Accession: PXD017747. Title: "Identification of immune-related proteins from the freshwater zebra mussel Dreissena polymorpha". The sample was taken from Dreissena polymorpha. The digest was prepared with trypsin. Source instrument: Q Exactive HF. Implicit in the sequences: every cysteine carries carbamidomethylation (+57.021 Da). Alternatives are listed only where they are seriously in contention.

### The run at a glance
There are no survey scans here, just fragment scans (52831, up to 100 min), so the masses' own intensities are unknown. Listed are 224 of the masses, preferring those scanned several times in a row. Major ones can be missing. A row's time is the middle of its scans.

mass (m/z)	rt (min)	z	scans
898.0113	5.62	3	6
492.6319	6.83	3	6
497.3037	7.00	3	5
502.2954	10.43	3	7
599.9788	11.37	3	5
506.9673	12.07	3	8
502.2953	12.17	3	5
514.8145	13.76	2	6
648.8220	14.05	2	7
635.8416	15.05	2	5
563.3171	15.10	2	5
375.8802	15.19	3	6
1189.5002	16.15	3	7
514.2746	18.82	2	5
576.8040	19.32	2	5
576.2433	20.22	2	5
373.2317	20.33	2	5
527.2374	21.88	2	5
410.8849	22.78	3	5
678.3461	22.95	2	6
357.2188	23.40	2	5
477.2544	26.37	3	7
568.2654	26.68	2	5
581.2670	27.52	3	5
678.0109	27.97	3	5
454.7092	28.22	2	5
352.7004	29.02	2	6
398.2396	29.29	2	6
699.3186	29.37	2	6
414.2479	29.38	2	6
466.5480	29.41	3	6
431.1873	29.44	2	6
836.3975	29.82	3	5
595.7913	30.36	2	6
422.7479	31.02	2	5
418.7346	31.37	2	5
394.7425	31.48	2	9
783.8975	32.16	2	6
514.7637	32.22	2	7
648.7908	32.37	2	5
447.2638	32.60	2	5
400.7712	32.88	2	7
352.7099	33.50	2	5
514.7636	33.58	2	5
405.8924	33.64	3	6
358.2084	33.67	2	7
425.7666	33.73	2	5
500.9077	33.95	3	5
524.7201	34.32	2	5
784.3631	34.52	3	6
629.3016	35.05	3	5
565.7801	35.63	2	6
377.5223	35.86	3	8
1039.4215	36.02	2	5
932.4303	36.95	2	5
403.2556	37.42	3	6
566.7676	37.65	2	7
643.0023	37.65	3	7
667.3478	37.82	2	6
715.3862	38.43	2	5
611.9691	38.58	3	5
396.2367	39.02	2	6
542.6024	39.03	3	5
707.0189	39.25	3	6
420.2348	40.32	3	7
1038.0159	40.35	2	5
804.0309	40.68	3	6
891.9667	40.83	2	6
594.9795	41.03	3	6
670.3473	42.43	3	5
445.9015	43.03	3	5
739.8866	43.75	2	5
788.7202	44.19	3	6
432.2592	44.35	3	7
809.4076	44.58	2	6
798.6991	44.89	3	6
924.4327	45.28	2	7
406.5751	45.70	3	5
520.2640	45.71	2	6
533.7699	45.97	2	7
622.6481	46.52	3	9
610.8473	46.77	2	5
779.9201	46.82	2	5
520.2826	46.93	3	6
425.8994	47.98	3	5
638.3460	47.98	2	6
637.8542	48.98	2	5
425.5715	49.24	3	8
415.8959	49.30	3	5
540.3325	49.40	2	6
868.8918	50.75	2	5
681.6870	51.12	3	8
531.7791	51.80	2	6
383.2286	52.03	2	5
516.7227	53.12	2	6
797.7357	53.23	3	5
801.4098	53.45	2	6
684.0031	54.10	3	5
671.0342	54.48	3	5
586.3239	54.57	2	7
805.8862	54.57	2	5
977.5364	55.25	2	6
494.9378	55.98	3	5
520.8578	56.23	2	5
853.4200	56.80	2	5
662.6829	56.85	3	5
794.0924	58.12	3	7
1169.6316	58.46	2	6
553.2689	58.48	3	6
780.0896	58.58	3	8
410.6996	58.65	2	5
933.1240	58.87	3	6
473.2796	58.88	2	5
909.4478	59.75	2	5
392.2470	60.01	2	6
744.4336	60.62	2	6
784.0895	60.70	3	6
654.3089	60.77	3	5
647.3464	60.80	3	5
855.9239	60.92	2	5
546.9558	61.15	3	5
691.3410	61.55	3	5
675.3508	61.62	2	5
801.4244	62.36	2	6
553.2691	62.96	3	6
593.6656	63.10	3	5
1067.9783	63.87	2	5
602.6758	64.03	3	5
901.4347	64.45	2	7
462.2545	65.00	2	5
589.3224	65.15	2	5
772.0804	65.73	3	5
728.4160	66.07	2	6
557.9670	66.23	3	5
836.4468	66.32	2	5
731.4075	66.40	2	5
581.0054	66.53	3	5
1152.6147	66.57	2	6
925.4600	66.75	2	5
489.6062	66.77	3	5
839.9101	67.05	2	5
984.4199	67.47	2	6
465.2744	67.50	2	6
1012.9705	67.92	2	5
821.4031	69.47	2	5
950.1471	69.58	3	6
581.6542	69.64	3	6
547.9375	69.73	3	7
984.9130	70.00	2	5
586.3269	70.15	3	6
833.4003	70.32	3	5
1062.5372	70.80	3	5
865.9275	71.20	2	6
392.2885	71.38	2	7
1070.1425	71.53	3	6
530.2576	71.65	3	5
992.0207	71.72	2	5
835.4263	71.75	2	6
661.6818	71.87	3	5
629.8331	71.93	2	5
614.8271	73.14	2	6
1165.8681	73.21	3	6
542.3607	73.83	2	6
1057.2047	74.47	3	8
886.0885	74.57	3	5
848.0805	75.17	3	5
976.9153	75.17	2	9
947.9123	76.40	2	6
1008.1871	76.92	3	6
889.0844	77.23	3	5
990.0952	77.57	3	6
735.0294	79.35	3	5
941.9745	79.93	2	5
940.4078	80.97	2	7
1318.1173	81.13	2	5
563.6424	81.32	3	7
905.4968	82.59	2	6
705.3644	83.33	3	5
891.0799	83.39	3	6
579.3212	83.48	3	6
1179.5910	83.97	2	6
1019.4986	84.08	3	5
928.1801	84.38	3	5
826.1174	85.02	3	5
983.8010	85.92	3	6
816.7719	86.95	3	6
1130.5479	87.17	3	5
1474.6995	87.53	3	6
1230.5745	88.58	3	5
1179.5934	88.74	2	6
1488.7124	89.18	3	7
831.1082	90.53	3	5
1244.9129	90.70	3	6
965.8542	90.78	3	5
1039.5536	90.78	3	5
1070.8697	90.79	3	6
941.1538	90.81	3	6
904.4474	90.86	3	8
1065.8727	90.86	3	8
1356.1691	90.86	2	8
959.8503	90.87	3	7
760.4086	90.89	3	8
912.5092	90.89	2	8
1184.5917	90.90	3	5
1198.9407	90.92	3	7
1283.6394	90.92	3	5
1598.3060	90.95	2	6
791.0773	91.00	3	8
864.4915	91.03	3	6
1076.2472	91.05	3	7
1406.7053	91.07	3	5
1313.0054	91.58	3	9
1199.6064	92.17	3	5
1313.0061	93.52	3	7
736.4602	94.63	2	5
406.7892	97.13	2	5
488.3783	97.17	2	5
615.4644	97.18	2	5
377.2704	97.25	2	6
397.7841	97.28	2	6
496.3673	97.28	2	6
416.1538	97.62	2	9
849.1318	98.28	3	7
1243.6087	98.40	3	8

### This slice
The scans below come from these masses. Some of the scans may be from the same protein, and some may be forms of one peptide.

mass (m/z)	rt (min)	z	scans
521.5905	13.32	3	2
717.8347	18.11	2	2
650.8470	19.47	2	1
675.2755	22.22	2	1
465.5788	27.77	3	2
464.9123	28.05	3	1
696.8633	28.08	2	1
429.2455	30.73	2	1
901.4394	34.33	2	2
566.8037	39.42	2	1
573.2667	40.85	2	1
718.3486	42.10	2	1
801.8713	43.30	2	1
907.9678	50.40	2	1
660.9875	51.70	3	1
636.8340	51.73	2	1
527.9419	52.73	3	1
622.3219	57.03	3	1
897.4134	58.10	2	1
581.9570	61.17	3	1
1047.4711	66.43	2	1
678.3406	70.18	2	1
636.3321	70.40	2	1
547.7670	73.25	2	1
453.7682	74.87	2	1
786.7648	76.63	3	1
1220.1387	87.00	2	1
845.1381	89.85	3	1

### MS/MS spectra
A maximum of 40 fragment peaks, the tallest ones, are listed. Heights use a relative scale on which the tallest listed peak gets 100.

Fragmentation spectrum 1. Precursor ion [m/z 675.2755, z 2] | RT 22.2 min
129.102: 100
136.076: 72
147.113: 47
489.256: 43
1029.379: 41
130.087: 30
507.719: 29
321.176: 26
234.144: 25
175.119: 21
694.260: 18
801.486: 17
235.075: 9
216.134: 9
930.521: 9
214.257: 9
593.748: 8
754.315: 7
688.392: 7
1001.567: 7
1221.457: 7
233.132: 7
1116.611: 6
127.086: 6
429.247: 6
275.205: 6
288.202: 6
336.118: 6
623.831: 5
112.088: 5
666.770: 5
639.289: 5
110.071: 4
Ions assigned:
mz,ion
112.088,imm R-NH3
129.102,y1-H2O
130.087,y1-NH3
136.076,imm Y
147.113,y1
216.134,y2-H2O
234.144,y2
321.176,y3
336.118,b3
507.719,y8^2
593.748,y10^2
639.289,b5
754.315,b6
1029.379,b8
Leading candidate: YGDFRDCDSSK
Confidence: firm, 99%
Other candidates: n/a
Protein: Sphingomyelin phosphodiesterase (DPMN_009325, A0A9D4RXY7)

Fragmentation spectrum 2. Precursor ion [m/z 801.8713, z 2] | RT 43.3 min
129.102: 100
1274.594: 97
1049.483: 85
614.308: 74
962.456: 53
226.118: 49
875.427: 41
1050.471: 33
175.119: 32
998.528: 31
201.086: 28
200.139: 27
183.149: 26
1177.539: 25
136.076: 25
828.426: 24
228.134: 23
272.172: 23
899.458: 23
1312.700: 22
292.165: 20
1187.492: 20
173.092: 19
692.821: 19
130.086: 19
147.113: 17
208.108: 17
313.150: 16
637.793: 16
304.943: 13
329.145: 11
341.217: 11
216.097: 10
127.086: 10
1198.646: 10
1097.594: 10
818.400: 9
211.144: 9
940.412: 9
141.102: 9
Ions assigned:
mz,ion
173.092,a2
175.119,y1
201.086,b2
216.097,internal QS
226.118,internal QP
272.172,y2
313.150,internal PQS
329.145,b3
614.308,y6
637.793,y13^2
692.821,y14-H2O^2
818.400,y8
875.427,y9
962.456,y10
1049.483,y11
1177.539,y12
1274.594,y13
Leading candidate: AEQPQSSGGFPGGMPR
Confidence: firm, 99%
Other candidates: n/a
Protein: STI1 domain-containing protein (DPMN_115484, A0A9D4QSI4)
Further peaks fit a co-eluting peptide: YKSQVVAGTNYFVK (2+), giving y1 147.113, b2 292.165, y7 828.426, y8 899.458, y9 998.528, y10 1097.594

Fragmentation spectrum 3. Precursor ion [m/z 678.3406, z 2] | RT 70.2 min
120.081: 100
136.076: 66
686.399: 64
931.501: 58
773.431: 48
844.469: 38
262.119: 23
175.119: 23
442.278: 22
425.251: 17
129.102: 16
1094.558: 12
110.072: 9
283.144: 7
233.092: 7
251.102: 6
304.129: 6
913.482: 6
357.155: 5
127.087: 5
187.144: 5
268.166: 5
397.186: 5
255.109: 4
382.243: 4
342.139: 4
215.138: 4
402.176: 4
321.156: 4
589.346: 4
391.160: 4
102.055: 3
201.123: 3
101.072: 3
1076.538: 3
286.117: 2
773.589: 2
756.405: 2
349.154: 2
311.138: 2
Ions assigned:
mz,ion
120.081,imm F
136.076,imm Y
175.119,y1
233.092,internal YS-H2O
251.102,internal YS
262.119,b3
268.166,internal PGL
283.144,internal FY-CO
311.138,internal FY
425.251,y4-NH3
442.278,y4
589.346,y5
686.399,y6
756.405,y7-NH3
773.431,y7
844.469,y8
913.482,y9-H2O
931.501,y9
1094.558,y10
Leading candidate: GGFYSASPFPGLR
Confidence: firm, 99%
Other candidates: n/a
Protein: Sphingomyelin phosphodiesterase (DPMN_009325, A0A9D4RXY7)

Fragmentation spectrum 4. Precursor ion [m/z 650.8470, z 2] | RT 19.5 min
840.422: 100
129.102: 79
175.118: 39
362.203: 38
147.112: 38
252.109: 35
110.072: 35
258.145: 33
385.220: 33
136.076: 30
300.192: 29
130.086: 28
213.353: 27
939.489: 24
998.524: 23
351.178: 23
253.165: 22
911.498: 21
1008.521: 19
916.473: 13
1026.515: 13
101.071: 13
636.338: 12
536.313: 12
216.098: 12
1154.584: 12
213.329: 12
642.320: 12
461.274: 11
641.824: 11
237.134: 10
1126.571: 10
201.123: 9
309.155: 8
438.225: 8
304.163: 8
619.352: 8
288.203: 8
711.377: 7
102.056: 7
Ions assigned:
mz,ion
101.071,imm Q
102.056,imm E
129.102,y1-H2O
130.086,y1-NH3
147.112,y1
216.098,internal SQ
253.165,b2-NH3
258.145,y2-NH3
362.203,y3
385.220,b3
461.274,y4
711.377,b7
840.422,b8
911.498,a9
916.473,y9
939.489,b9
998.524,a10
1008.521,b10-H2O
1026.515,b10
1154.584,b11
Leading candidate: IRDPATGEVSQK
Confidence: firm, 99%
Other candidates: n/a
Protein: Cation-transporting P-type ATPase N-terminal domain-containing protein (DPMN_121501, A0A9D4JTL6)

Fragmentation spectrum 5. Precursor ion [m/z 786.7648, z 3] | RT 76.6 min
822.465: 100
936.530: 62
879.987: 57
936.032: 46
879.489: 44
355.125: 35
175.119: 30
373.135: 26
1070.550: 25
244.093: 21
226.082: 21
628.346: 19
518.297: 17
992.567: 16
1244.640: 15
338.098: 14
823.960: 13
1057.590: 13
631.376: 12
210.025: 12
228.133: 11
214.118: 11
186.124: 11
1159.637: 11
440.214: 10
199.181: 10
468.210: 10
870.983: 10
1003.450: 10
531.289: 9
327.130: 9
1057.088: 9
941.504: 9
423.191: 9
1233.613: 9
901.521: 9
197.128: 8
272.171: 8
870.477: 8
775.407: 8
Ions assigned:
mz,ion
175.119,y1
226.082,b2-H2O
228.133,internal LN
244.093,b2
272.171,y2
355.125,b3-H2O
373.135,b3
468.210,b4-H2O
822.465,y14^2
870.477,y15-H2O^2
870.983,y15-H2O^2 M+1
879.489,y15^2
879.987,y15^2 M+1
901.521,y7-NH3
936.032,y16^2
936.530,y16^2 M+1
992.567,y17^2
1057.088,y18^2
1057.590,y18^2 M+1
Leading candidate: ENEILNPSSVQNIIYITRPR with an M+2 precursor
Confidence: good, 90%
Other candidates: n/a
Protein: Vacuolar protein sorting-associated protein 33A (DPMN_009494, A0A9D4MY64)

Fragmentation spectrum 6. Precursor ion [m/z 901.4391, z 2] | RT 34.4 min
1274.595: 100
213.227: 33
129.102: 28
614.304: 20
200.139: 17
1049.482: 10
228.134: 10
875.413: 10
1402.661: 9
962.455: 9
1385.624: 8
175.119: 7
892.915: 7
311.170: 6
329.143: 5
Compared with scan 2, this peptide measures about 199.14 Da heavier. Shared peaks include that scan's y1, y6, y9, y10, y11 and y13.
Ions assigned:
mz,ion
175.119,y1
200.139,b2
329.143,internal AEQ
614.304,y6
875.413,y9
892.915,prec-NH3^2
962.455,y10
1049.482,y11
1274.595,y13
1385.624,y14-NH3
1402.661,y14
Leading candidate: AKAEQPQSSGGFPGGMPR
Confidence: good, 90%
Other candidates: n/a
Protein: STI1 domain-containing protein (DPMN_115484, A0A9D4QSI4)

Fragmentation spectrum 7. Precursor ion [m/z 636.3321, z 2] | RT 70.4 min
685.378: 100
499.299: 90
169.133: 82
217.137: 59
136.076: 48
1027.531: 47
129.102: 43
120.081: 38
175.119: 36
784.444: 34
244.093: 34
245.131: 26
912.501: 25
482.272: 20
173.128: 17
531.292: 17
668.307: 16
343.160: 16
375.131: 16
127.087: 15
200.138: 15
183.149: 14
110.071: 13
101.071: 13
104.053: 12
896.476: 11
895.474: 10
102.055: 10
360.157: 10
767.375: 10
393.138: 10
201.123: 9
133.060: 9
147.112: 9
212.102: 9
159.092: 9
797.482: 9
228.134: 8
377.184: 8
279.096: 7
Ions assigned:
mz,ion
101.071,imm Q
104.053,imm M
159.092,imm W
175.119,y1
200.138,internal QV-CO
212.102,internal PN
217.137,a2
228.134,internal QV
244.093,internal DQ
245.131,b2
343.160,internal DQV
360.157,b3
375.131,internal MDQ
482.272,y4-NH3
499.299,y4
685.378,y5
784.444,y6
895.474,y7-NH3
896.476,y7-NH3 M+1
912.501,y7
1027.531,y8
Leading candidate: LMDQVWPNLR
Confidence: firm, 99%
Other candidates: n/a
Protein: Cation-transporting P-type ATPase N-terminal domain-containing protein (DPMN_121501, A0A9D4JTL6)

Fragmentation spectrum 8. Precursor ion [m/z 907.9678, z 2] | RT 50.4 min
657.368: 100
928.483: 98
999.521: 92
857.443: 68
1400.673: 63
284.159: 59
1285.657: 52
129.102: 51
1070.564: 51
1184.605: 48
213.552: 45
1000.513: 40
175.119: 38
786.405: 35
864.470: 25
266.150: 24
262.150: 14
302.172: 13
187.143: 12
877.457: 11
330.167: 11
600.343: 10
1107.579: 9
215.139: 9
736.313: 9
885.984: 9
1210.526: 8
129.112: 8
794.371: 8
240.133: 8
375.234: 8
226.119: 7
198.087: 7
Ions assigned:
mz,ion
129.112,imm R
175.119,y1
187.143,internal TL-CO
215.139,internal TL
226.119,internal PQ
262.150,y2
284.159,b3-H2O
302.172,b3
330.167,internal TLD
375.234,y3
600.343,y5
657.368,y6
786.405,y7
857.443,y8
928.483,y9
999.521,y10
1070.564,y11
1184.605,y12
1285.657,y13
1400.673,y14
Leading candidate: LSTLDTNAAAAEGPQLSR
Confidence: firm, 99%
Other candidates: n/a
Protein: Casein kinase substrate phosphoprotein PP28 domain-containing protein (DPMN_035496, A0A9D4RKM8)

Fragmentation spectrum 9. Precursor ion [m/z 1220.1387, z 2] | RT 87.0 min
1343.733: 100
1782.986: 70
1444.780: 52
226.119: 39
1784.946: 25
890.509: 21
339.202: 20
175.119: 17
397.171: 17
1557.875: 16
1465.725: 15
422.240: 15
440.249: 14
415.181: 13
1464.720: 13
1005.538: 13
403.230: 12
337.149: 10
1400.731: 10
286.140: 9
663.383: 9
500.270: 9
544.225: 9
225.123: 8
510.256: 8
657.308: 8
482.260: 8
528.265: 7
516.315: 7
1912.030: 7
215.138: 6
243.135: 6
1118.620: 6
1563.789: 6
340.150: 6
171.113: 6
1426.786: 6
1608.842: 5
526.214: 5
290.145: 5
Ions assigned:
mz,ion
171.113,internal GL
175.119,y1
215.138,a2
225.123,b2-H2O
226.119,internal PQ
243.135,b2
286.140,internal LDG
290.145,y2
339.202,internal PQI
340.150,b3-H2O
397.171,b4-H2O
403.230,y3
415.181,b4
440.249,internal PQIT
500.270,a5
510.256,b5-H2O
516.315,y4
528.265,b5
657.308,b6
663.383,y5
890.509,y7
1005.538,y8
1118.620,y9
1343.733,y11
1426.786,y12-H2O
1444.780,y12
1557.875,y13
1782.986,y15
1912.030,y16
Leading candidate: ELDGLEPQITPQIDNLFIIDR
Confidence: firm, 99%
Other candidates: n/a
Protein: Vacuolar protein sorting-associated protein 33A (DPMN_009494, A0A9D4MY64)

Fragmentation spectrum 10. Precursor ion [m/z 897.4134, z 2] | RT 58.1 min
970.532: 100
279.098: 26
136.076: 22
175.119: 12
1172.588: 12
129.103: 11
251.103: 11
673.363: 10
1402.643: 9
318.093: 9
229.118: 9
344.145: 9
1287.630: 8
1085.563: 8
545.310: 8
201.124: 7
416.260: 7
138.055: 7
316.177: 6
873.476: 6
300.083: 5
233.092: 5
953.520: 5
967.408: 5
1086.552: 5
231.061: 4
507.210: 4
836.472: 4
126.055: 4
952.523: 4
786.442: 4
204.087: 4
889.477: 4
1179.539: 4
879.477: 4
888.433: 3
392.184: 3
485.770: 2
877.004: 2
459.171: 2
Ions assigned:
mz,ion
136.076,imm Y
175.119,y1
201.124,internal SL
229.118,internal DL
231.061,internal DD
251.103,a2
279.098,b2
300.083,internal DDS-H2O
318.093,internal DDS
344.145,internal DLD
392.184,b3
416.260,y3
459.171,internal DLDD
485.770,y8^2
507.210,b4
545.310,y4
673.363,y5
786.442,y6
873.476,y7
952.523,y8-H2O
953.520,y8-NH3
970.532,y8
1085.563,y9
1172.588,y10
1287.630,y11
1402.643,y12
Leading candidate: YDLDDSDPSLQEQIR
Confidence: firm, 99%
Other candidates: n/a
Protein: Forty-two-three domain-containing protein 1 (DPMN_132417, A0A9D4FWP6)

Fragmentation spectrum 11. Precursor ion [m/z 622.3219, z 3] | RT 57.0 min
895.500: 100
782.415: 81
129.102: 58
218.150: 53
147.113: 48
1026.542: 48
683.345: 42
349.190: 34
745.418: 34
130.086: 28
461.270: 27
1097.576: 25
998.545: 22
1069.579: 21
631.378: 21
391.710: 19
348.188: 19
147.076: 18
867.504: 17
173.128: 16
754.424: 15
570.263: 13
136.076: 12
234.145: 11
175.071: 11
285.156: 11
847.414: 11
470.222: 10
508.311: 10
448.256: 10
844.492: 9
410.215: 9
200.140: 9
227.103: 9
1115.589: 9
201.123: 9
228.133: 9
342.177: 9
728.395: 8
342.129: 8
Ions assigned:
mz,ion
129.102,y1-H2O
130.086,y1-NH3
136.076,imm Y
147.076,a2
147.113,y1
175.071,b2
234.145,y2
285.156,internal NGI
342.129,internal PED
348.188,y3
461.270,y4
470.222,internal PEDK
631.378,y6
728.395,y7-NH3
745.418,y7
844.492,y8
Leading candidate: SSPEDKYTLVNGIINSK
Confidence: good, 90%
Other candidates: n/a
Protein: Cation-transporting P-type ATPase N-terminal domain-containing protein (DPMN_121501, A0A9D4JTL6)

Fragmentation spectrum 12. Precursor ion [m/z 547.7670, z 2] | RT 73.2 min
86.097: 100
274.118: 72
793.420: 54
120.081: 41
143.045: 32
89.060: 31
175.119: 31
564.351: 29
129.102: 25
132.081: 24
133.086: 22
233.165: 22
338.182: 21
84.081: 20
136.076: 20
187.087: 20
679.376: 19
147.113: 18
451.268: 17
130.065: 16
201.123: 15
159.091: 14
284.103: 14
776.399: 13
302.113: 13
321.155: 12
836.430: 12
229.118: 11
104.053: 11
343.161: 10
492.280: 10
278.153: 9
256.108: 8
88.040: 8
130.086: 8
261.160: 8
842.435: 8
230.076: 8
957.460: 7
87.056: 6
Ions assigned:
mz,ion
86.097,imm L/I
87.056,imm N
88.040,a1
136.076,imm Y
159.091,imm W
175.119,y1
201.123,internal DL-CO
229.118,internal DL
230.076,internal ND
274.118,a2
284.103,b2-H2O
302.113,b2
321.155,y2-NH3
338.182,y2
343.161,internal NDL
451.268,y3
564.351,y4
679.376,y5
776.399,y6-NH3
793.420,y6
Leading candidate: DWNDLIYR
Confidence: firm, 99%
Other candidates: n/a
Protein: Sphingomyelin phosphodiesterase (DPMN_009325, A0A9D4RXY7)

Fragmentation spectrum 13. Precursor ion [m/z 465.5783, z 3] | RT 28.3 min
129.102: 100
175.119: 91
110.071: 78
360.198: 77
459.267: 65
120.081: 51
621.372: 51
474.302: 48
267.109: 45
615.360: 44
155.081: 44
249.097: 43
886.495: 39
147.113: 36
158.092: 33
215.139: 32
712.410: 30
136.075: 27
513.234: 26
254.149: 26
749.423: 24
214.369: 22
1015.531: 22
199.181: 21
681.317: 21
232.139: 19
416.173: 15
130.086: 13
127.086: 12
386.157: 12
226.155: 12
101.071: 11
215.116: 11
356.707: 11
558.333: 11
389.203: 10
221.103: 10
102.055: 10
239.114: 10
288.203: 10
Ions assigned:
mz,ion
101.071,imm Q
102.055,imm E
110.071,imm H
120.081,imm F
158.092,y1-NH3
175.119,y1
215.139,a2
288.203,y2
474.302,y4
621.372,y5
749.423,y6
886.495,y7
1015.531,y8
Leading candidate: IEHEHQFSVIR
Confidence: firm, 99%
Other candidates: n/a
Protein: Cation-transporting P-type ATPase N-terminal domain-containing protein (DPMN_121501, A0A9D4JTL6)
Further peaks fit a co-eluting peptide: KDDGPPAPGVVGAGR (3+), giving y2 232.139, y4 360.198, y5 459.267, b5 513.234, y6 558.333, y7 615.360, b7 681.317, y8 712.410

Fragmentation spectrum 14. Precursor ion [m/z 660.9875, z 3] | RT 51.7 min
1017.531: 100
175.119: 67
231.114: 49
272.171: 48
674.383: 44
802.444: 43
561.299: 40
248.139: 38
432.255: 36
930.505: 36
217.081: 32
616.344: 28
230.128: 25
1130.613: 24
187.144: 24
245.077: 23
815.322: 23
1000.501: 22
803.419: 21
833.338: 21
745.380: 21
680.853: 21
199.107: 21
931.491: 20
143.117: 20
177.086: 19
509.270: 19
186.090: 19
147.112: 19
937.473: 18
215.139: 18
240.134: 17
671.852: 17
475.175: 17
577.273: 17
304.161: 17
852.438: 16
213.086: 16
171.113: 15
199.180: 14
Ions assigned:
mz,ion
175.119,y1
187.144,internal TL-CO
215.139,internal TL
217.081,internal TD
245.077,internal DE
248.139,a2
304.161,y2
432.255,y3
475.175,b4-NH3
509.270,y8^2
561.299,y4
616.344,y10^2
671.852,y11-H2O^2
674.383,y5
680.853,y11^2
745.380,y12^2
802.444,y6
833.338,b7-H2O
930.505,y7
1000.501,y8-NH3
1017.531,y8
1130.613,y9
Leading candidate: QFTDEETLSQQLEKER
Confidence: firm, 99%
Other candidates: n/a
Protein: Casein kinase substrate phosphoprotein PP28 domain-containing protein (DPMN_035496, A0A9D4RKM8)

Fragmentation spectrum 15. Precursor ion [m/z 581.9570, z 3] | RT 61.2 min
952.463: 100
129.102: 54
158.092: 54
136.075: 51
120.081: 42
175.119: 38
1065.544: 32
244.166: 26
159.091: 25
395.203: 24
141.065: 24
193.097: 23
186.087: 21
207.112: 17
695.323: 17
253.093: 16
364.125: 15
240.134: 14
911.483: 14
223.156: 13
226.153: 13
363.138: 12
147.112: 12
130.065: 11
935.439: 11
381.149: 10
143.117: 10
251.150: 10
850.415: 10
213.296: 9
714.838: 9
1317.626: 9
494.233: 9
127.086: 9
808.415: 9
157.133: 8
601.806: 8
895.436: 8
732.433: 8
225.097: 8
Ions assigned:
mz,ion
136.075,imm Y
158.092,a2
159.091,imm W
175.119,y1
186.087,b2
223.156,internal HI-CO
225.097,internal DH-CO
251.150,internal HI
253.093,internal DH
381.149,internal QDH
395.203,y3
494.233,internal IQDH
601.806,y10^2
695.323,y5
714.838,y12-NH3^2
808.415,y6
895.436,y7
935.439,y8-NH3
952.463,y8
1065.544,y9
1317.626,y11
Leading candidate: NAIQDHIGSLNWGYR
Confidence: firm, 99%
Other candidates: n/a
Protein: Uncharacterized protein (DPMN_121039, A0A9D4JP42)

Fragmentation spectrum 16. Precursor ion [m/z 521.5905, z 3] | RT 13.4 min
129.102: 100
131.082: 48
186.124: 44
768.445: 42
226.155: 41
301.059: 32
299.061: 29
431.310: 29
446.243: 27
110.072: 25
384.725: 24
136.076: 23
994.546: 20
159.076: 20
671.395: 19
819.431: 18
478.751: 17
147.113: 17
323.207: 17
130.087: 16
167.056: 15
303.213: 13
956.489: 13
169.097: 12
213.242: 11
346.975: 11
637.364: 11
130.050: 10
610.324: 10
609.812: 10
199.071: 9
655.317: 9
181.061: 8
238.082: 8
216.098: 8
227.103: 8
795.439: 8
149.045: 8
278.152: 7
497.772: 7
Ions assigned:
mz,ion
110.072,imm H
129.102,y1-H2O
130.050,b1
130.087,y1-NH3
136.076,imm Y
147.113,y1
199.071,b2-H2O
303.213,y2
431.310,y3
478.751,y8^2
609.812,y10^2
819.431,y7
956.489,y8
Leading candidate: (ac)-SSGAYVHSDADKRK
Confidence: firm, 99%
Other candidates: n/a
Protein: Alpha-1,4 glucan phosphorylase (DPMN_089212, A0A9D4KVJ3)
Further peaks fit a co-eluting peptide: SAGKPKPEPPKPAMK (3+), giving b2 159.076, b3 216.098, y2 278.152, y4 446.243, y6 671.395, y7 768.445, b8 795.439

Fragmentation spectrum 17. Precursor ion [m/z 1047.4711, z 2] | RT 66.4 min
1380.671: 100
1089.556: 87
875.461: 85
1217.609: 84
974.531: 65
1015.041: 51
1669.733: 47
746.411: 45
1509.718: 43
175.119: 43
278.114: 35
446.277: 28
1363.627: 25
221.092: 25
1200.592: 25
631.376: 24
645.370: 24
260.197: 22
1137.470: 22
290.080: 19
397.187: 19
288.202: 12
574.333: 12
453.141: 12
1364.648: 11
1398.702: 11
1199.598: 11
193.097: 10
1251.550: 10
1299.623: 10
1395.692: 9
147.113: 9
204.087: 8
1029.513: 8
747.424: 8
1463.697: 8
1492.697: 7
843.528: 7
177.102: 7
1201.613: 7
Ions assigned:
mz,ion
175.119,y1
193.097,a2
221.092,b2
278.114,b3
288.202,y2
290.080,internal CE
446.277,y4
453.141,internal CEY
574.333,y5
645.370,y6
746.411,y7
875.461,y8
974.531,y9
1089.556,y10
1199.598,y11-H2O
1200.592,y11-NH3
1217.609,y11
1363.627,y12-NH3
1380.671,y12
1492.697,y13-NH3
1509.718,y13
1669.733,y14
Leading candidate: GYGFCEYQDVETAQSALR
Confidence: good, 90%
Other candidates: n/a
Protein: RRM domain-containing protein (DPMN_128409, A0A9D4K041)

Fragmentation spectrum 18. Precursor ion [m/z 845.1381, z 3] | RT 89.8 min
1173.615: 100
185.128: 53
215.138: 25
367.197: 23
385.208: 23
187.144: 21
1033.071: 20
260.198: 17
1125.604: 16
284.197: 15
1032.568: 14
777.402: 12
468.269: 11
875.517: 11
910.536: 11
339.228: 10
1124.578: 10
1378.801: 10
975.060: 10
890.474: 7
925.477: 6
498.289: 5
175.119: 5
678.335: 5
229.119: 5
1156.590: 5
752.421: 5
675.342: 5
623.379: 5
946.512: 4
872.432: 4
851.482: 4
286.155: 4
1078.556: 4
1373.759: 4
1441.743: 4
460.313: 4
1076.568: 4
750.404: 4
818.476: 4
Ions assigned:
mz,ion
185.128,b2
187.144,y3^2
260.198,y2
284.197,b3
460.313,y4
623.379,y5
752.421,y6
818.476,y14^2
851.482,y7
910.536,y16^2
975.060,y17^2
1032.568,y18^2
1033.071,y18^2 M+1
1125.604,y19^2
1378.801,y12
Leading candidate: ALVWDEALTRPFGLIVEYSLLK
Confidence: firm, 99%
Other candidates: n/a
Protein: Vacuolar protein sorting-associated protein 33A (DPMN_009494, A0A9D4MY64)

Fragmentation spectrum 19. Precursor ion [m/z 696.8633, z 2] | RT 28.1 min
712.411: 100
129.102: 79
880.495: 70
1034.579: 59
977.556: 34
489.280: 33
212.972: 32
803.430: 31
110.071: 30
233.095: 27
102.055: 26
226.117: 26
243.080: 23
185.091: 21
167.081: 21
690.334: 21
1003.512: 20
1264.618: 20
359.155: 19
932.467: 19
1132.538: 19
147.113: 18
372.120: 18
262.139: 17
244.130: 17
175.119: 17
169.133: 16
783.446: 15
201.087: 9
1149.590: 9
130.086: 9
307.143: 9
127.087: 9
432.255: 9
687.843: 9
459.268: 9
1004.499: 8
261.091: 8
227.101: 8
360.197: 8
Ions assigned:
mz,ion
175.119,y1
226.117,b2-H2O
227.101,b2-NH3
244.130,b2
359.155,b3
360.197,y4
459.268,y5
489.280,y11^2
712.411,y8
783.446,y9
880.495,y10
977.556,y11
1034.579,y12
1149.590,y13
1264.618,y14
Leading candidate: KDDGPPAPGVVGAGR
Confidence: firm, 99%
Other candidates: n/a
Protein: Sphingomyelin phosphodiesterase (DPMN_009325, A0A9D4RXY7)

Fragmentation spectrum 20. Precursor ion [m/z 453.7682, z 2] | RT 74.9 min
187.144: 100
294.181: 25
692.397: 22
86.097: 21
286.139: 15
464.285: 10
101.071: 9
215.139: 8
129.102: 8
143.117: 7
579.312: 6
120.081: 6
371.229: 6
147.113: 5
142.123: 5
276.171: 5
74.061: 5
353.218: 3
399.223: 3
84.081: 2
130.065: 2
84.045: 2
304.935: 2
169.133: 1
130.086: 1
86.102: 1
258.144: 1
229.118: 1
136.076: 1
Ions assigned:
mz,ion
74.061,a1
84.081,imm K-NH3
86.097,imm L/I
120.081,imm F
129.102,y1-H2O
130.086,y1-NH3
147.113,y1
187.144,a2
215.139,b2
229.118,internal LD
276.171,y2-H2O
286.139,internal LDG
294.181,y2
399.223,internal ILDG
464.285,y4
579.312,y5
692.397,y6
Leading candidate: TILDGIFK
Confidence: firm, 99%
Other candidates: n/a
Protein: COP9 signalosome complex subunit 4 (DPMN_027047, A0A9D4LSC8)

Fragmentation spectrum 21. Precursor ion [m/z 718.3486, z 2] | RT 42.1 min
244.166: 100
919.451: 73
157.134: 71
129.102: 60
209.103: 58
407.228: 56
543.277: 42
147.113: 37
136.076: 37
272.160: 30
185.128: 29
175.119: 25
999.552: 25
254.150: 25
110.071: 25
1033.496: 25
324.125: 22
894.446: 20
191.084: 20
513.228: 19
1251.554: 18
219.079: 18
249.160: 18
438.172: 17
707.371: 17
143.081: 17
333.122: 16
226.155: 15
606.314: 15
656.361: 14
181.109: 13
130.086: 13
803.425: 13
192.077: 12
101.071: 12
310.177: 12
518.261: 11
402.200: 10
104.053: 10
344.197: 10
Ions assigned:
mz,ion
101.071,imm Q
104.053,imm M
129.102,y1-H2O
130.086,y1-NH3
136.076,imm Y
147.113,y1
157.134,a2
185.128,b2
191.084,internal SM-CO
219.079,internal SM
244.166,a3
254.150,b3-H2O
272.160,b3
310.177,y2
333.122,internal SMN
407.228,y3
513.228,internal PDTAQ
518.261,y4-NH3
707.371,y6
919.451,y8
1033.496,y9
1251.554,y11
Leading candidate: AISMNPDTAQPYK
Confidence: firm, 99%
Other candidates: n/a
Protein: STI1 domain-containing protein (DPMN_115484, A0A9D4QSI4)
Further peaks fit a co-eluting peptide: AHDNPVFLPSDPK (2+), giving b2 209.103, b4 438.172, y5 543.277, y6 656.361, y7 803.425, b8 894.446, y9 999.552

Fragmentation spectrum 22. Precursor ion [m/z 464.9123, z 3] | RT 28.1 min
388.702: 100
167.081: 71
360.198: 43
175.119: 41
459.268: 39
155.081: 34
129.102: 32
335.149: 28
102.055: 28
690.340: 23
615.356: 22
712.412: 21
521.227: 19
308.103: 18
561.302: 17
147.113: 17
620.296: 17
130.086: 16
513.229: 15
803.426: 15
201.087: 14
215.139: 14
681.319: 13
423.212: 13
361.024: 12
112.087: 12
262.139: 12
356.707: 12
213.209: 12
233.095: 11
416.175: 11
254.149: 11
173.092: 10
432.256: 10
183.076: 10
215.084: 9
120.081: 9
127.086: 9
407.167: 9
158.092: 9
The same neutral mass as scan 19, in a different charge state and at about the same time. Recurring here: scan 19's y1, y4, y5 and y8.
Ions assigned:
mz,ion
112.087,imm R-NH3
158.092,y1-NH3
175.119,y1
254.149,internal PGV
356.707,y8^2
360.198,y4
416.175,b4
459.268,y5
513.229,b5
615.356,y7
681.319,b7
712.412,y8
Leading candidate: KDDGPPAPGVVGAGR
Confidence: firm, 99%
Other candidates: n/a
Protein: Sphingomyelin phosphodiesterase (DPMN_009325, A0A9D4RXY7)

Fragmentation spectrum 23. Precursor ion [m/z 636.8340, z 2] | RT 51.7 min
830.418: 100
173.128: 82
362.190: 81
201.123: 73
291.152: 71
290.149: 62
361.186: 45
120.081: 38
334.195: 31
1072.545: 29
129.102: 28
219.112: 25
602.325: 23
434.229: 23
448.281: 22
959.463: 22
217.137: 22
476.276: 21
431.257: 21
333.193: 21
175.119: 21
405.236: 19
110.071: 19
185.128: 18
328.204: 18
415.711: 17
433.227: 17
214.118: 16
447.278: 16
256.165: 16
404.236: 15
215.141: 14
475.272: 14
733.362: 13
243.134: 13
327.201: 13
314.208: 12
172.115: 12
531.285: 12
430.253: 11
Ions assigned:
mz,ion
173.128,a2
175.119,y1
201.123,b2
314.208,b3
415.711,y8^2
531.285,y5
602.325,y6
733.362,y7
830.418,y8
959.463,y9
1072.545,y10
Leading candidate: TVIEPMAGEGLR
Confidence: firm, 99%
Other candidates: n/a
Protein: Cation-transporting P-type ATPase N-terminal domain-containing protein (DPMN_121501, A0A9D4JTL6)

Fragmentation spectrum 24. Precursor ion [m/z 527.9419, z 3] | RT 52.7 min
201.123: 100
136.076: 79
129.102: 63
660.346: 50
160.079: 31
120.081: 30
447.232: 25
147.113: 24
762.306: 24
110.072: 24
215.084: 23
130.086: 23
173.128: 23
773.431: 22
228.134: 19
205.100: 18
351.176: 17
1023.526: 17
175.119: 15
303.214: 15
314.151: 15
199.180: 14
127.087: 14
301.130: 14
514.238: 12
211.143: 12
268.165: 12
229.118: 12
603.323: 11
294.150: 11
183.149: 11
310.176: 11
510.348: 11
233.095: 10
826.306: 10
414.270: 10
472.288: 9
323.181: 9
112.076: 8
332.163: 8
Ions assigned:
mz,ion
110.072,imm H
129.102,y1-H2O
130.086,y1-NH3
136.076,imm Y
147.113,y1
173.128,internal TV-CO
201.123,internal TV
205.100,a2
215.084,b2-H2O
228.134,internal VQ
233.095,b2
301.130,internal HY
310.176,y2
314.151,b3-H2O
332.163,b3
351.176,internal GGVH
447.232,y3
603.323,y5
660.346,y6
773.431,y7
1023.526,y9
Leading candidate: MTVVQSYIGGVHYK
Confidence: firm, 99%
Other candidates: n/a
Protein: Cation-transporting P-type ATPase N-terminal domain-containing protein (DPMN_121501, A0A9D4JTL6)

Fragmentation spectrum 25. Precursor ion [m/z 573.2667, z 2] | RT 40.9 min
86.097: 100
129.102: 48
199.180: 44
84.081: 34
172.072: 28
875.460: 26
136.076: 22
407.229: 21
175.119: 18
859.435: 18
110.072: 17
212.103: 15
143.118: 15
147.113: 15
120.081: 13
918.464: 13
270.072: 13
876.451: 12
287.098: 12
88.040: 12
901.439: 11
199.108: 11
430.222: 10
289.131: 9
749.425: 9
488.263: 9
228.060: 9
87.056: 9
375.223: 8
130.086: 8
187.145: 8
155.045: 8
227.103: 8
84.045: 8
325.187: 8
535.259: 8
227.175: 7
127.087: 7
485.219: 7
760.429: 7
Ions assigned:
mz,ion
84.081,imm K-NH3
86.097,imm L/I
87.056,a1
88.040,imm D
155.045,b2-NH3
172.072,b2
270.072,b3-NH3
287.098,b3
325.187,internal PNL
375.223,y3
430.222,y7^2
485.219,internal PNLC
535.259,y4
859.435,y7
Leading candidate: NGDPNLCKDL
Confidence: good, 90%
Other candidates: n/a
Protein: Sphingomyelin phosphodiesterase (DPMN_009325, A0A9D4RXY7)

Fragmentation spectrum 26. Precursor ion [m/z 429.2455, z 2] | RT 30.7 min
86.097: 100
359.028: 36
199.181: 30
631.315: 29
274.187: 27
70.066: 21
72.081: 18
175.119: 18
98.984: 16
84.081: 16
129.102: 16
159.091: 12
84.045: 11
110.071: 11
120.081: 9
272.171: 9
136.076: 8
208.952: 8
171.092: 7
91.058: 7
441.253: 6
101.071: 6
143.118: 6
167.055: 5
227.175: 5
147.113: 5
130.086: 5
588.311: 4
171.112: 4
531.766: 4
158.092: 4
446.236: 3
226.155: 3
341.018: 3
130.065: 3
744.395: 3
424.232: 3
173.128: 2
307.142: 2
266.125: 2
Ions assigned:
mz,ion
72.081,imm V
84.045,imm Q-NH3
86.097,imm L/I
101.071,imm Q
143.118,internal LG-CO
158.092,y1-NH3
171.112,internal LG
175.119,y1
199.181,a2
227.175,b2
274.187,y2
446.236,y4
631.315,y6
744.395,y7
Leading candidate: LLGQGDVR
Confidence: fair, 80%
Other candidates: n/a
Protein: RRM domain-containing protein (DPMN_128409, A0A9D4K041), if the peptide is right

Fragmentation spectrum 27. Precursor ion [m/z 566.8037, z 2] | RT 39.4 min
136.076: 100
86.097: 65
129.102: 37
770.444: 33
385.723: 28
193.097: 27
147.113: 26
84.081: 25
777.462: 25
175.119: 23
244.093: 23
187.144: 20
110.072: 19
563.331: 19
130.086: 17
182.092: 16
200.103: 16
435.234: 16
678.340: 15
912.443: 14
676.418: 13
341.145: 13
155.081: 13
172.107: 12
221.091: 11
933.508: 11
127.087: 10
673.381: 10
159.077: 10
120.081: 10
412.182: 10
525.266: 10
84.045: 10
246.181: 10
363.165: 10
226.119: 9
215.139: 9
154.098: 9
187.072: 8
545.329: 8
Ions assigned:
mz,ion
84.045,imm Q-NH3
84.081,imm K-NH3
86.097,imm L/I
129.102,y1-H2O
130.086,y1-NH3
136.076,imm Y
147.113,y1
172.107,a2
182.092,b2-H2O
200.103,b2
226.119,internal PQ
246.181,y2
341.145,internal PQD
363.165,b3
385.723,y7^2
412.182,internal PQDA
525.266,internal PQDAL
545.329,y5
673.381,y6
770.444,y7
933.508,y8
Leading candidate: QAYPQDALVK
Confidence: firm, 99%
Other candidates: n/a
Protein: Cation-transporting P-type ATPase N-terminal domain-containing protein (DPMN_121501, A0A9D4JTL6)
Further peaks fit a co-eluting peptide: DAGLTIKPYR (2+), giving y1 175.119, b2 187.072, b3 244.093, y3 435.234, y4 563.331, y5 676.418, y6 777.462

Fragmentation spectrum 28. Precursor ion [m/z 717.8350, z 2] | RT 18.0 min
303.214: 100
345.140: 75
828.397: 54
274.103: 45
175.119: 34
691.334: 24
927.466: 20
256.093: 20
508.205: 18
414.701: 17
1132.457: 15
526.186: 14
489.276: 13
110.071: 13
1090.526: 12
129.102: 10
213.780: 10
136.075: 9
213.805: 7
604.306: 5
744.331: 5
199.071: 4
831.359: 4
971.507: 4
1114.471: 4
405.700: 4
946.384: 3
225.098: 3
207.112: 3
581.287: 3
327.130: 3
Against scan 16, this peptide measures about 128.09 Da lighter. Shifted by that mass, divided by the ion's charge: scan 16's y2 to 175.119 (y1 here), y3 to 303.214 (y2 here), y7 to 691.334 (y6 here), y8 to 828.397 (y7 here), y8^2 to 414.701 (y7^2 here).
Ions assigned:
mz,ion
110.071,imm H
136.075,imm Y
175.119,y1
199.071,b2-H2O
225.098,internal HS
256.093,b3-H2O
274.103,b3
303.214,y2
327.130,b4-H2O
345.140,b4
405.700,y7-H2O^2
414.701,y7^2
489.276,y4
508.205,b5
581.287,y10^2
604.306,y5
691.334,y6
744.331,b7
828.397,y7
831.359,b8
927.466,y8
946.384,b9
1090.526,y9
1132.457,b11
Leading candidate: (ac)-SSGAYVHSDADKR
Confidence: firm, 99%
Other candidates: n/a
Protein: Alpha-1,4 glucan phosphorylase (DPMN_089212, A0A9D4KVJ3)

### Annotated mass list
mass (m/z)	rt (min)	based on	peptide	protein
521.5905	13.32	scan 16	(ac)-SSGAYVHSDADKRK	Alpha-1,4 glucan phosphorylase (A0A9D4KVJ3)
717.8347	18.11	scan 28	(ac)-SSGAYVHSDADKR	Alpha-1,4 glucan phosphorylase (A0A9D4KVJ3)
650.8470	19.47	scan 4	IRDPATGEVSQK	Cation-transporting P-type ATPase N-terminal domain-containing protein (A0A9D4JTL6)
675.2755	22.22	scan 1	YGDFRDCDSSK	Sphingomyelin phosphodiesterase (A0A9D4RXY7)
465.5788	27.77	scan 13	IEHEHQFSVIR	Cation-transporting P-type ATPase N-terminal domain-containing protein (A0A9D4JTL6)
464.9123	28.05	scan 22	KDDGPPAPGVVGAGR	Sphingomyelin phosphodiesterase (A0A9D4RXY7)
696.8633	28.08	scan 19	KDDGPPAPGVVGAGR	Sphingomyelin phosphodiesterase (A0A9D4RXY7)
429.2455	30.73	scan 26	LLGQGDVR (uncertain)	RRM domain-containing protein (A0A9D4K041), if the peptide is right
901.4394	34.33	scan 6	AKAEQPQSSGGFPGGMPR	STI1 domain-containing protein (A0A9D4QSI4)
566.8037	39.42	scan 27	QAYPQDALVK	Cation-transporting P-type ATPase N-terminal domain-containing protein (A0A9D4JTL6)
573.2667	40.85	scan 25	NGDPNLCKDL	Sphingomyelin phosphodiesterase (A0A9D4RXY7)
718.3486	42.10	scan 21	AISMNPDTAQPYK	STI1 domain-containing protein (A0A9D4QSI4)
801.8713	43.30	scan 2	AEQPQSSGGFPGGMPR	STI1 domain-containing protein (A0A9D4QSI4)
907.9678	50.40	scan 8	LSTLDTNAAAAEGPQLSR	Casein kinase substrate phosphoprotein PP28 domain-containing protein (A0A9D4RKM8)
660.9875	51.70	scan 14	QFTDEETLSQQLEKER	Casein kinase substrate phosphoprotein PP28 domain-containing protein (A0A9D4RKM8)
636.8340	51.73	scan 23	TVIEPMAGEGLR	Cation-transporting P-type ATPase N-terminal domain-containing protein (A0A9D4JTL6)
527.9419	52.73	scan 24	MTVVQSYIGGVHYK	Cation-transporting P-type ATPase N-terminal domain-containing protein (A0A9D4JTL6)
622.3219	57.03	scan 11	SSPEDKYTLVNGIINSK	Cation-transporting P-type ATPase N-terminal domain-containing protein (A0A9D4JTL6)
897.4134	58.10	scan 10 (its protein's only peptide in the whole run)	YDLDDSDPSLQEQIR	Forty-two-three domain-containing protein 1 (A0A9D4FWP6) (rests on one peptide)
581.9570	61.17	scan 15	NAIQDHIGSLNWGYR	Uncharacterized protein (A0A9D4JP42)
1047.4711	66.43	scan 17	GYGFCEYQDVETAQSALR	RRM domain-containing protein (A0A9D4K041)
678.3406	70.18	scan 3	GGFYSASPFPGLR	Sphingomyelin phosphodiesterase (A0A9D4RXY7)
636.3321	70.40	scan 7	LMDQVWPNLR	Cation-transporting P-type ATPase N-terminal domain-containing protein (A0A9D4JTL6)
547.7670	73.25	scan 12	DWNDLIYR	Sphingomyelin phosphodiesterase (A0A9D4RXY7)
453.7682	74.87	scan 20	TILDGIFK	COP9 signalosome complex subunit 4 (A0A9D4LSC8)
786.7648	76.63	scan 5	ENEILNPSSVQNIIYITRPR with an M+2 precursor	Vacuolar protein sorting-associated protein 33A (A0A9D4MY64)
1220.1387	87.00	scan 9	ELDGLEPQITPQIDNLFIIDR	Vacuolar protein sorting-associated protein 33A (A0A9D4MY64)
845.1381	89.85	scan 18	ALVWDEALTRPFGLIVEYSLLK	Vacuolar protein sorting-associated protein 33A (A0A9D4MY64)

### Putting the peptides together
- Scans 1, 3, 12, 19, 22 and 25: 5 peptides of Sphingomyelin phosphodiesterase (DPMN_009325, A0A9D4RXY7). These scans cover residues 242-267, 378-390, 567-574 and 612-621 of its 621 residues.
- Scans 2, 6 and 21: 3 peptides of STI1 domain-containing protein (DPMN_115484, A0A9D4QSI4). These scans cover residues 26-38 and 116-133 of its 246 residues.
- Scans 4, 7, 11, 13, 23, 24 and 27: 7 peptides of Cation-transporting P-type ATPase N-terminal domain-containing protein (DPMN_121501, A0A9D4JTL6). These scans cover residues 301-311, 631-644, 710-719, 780-791, 897-918 and 923-939 of its 969 residues.
- Scans 5, 9 and 18: 3 peptides of Vacuolar protein sorting-associated protein 33A (DPMN_009494, A0A9D4MY64). These scans cover residues 39-60, 73-92 and 219-239 of its 457 residues.
- Scans 8 and 14: 2 peptides of Casein kinase substrate phosphoprotein PP28 domain-containing protein (DPMN_035496, A0A9D4RKM8). These scans cover residues 19-34 and 108-125 of its 187 residues.
- Scans 16 and 28: 2 peptides of Alpha-1,4 glucan phosphorylase (DPMN_089212, A0A9D4KVJ3). These scans cover residues 2-15 of its 773 residues.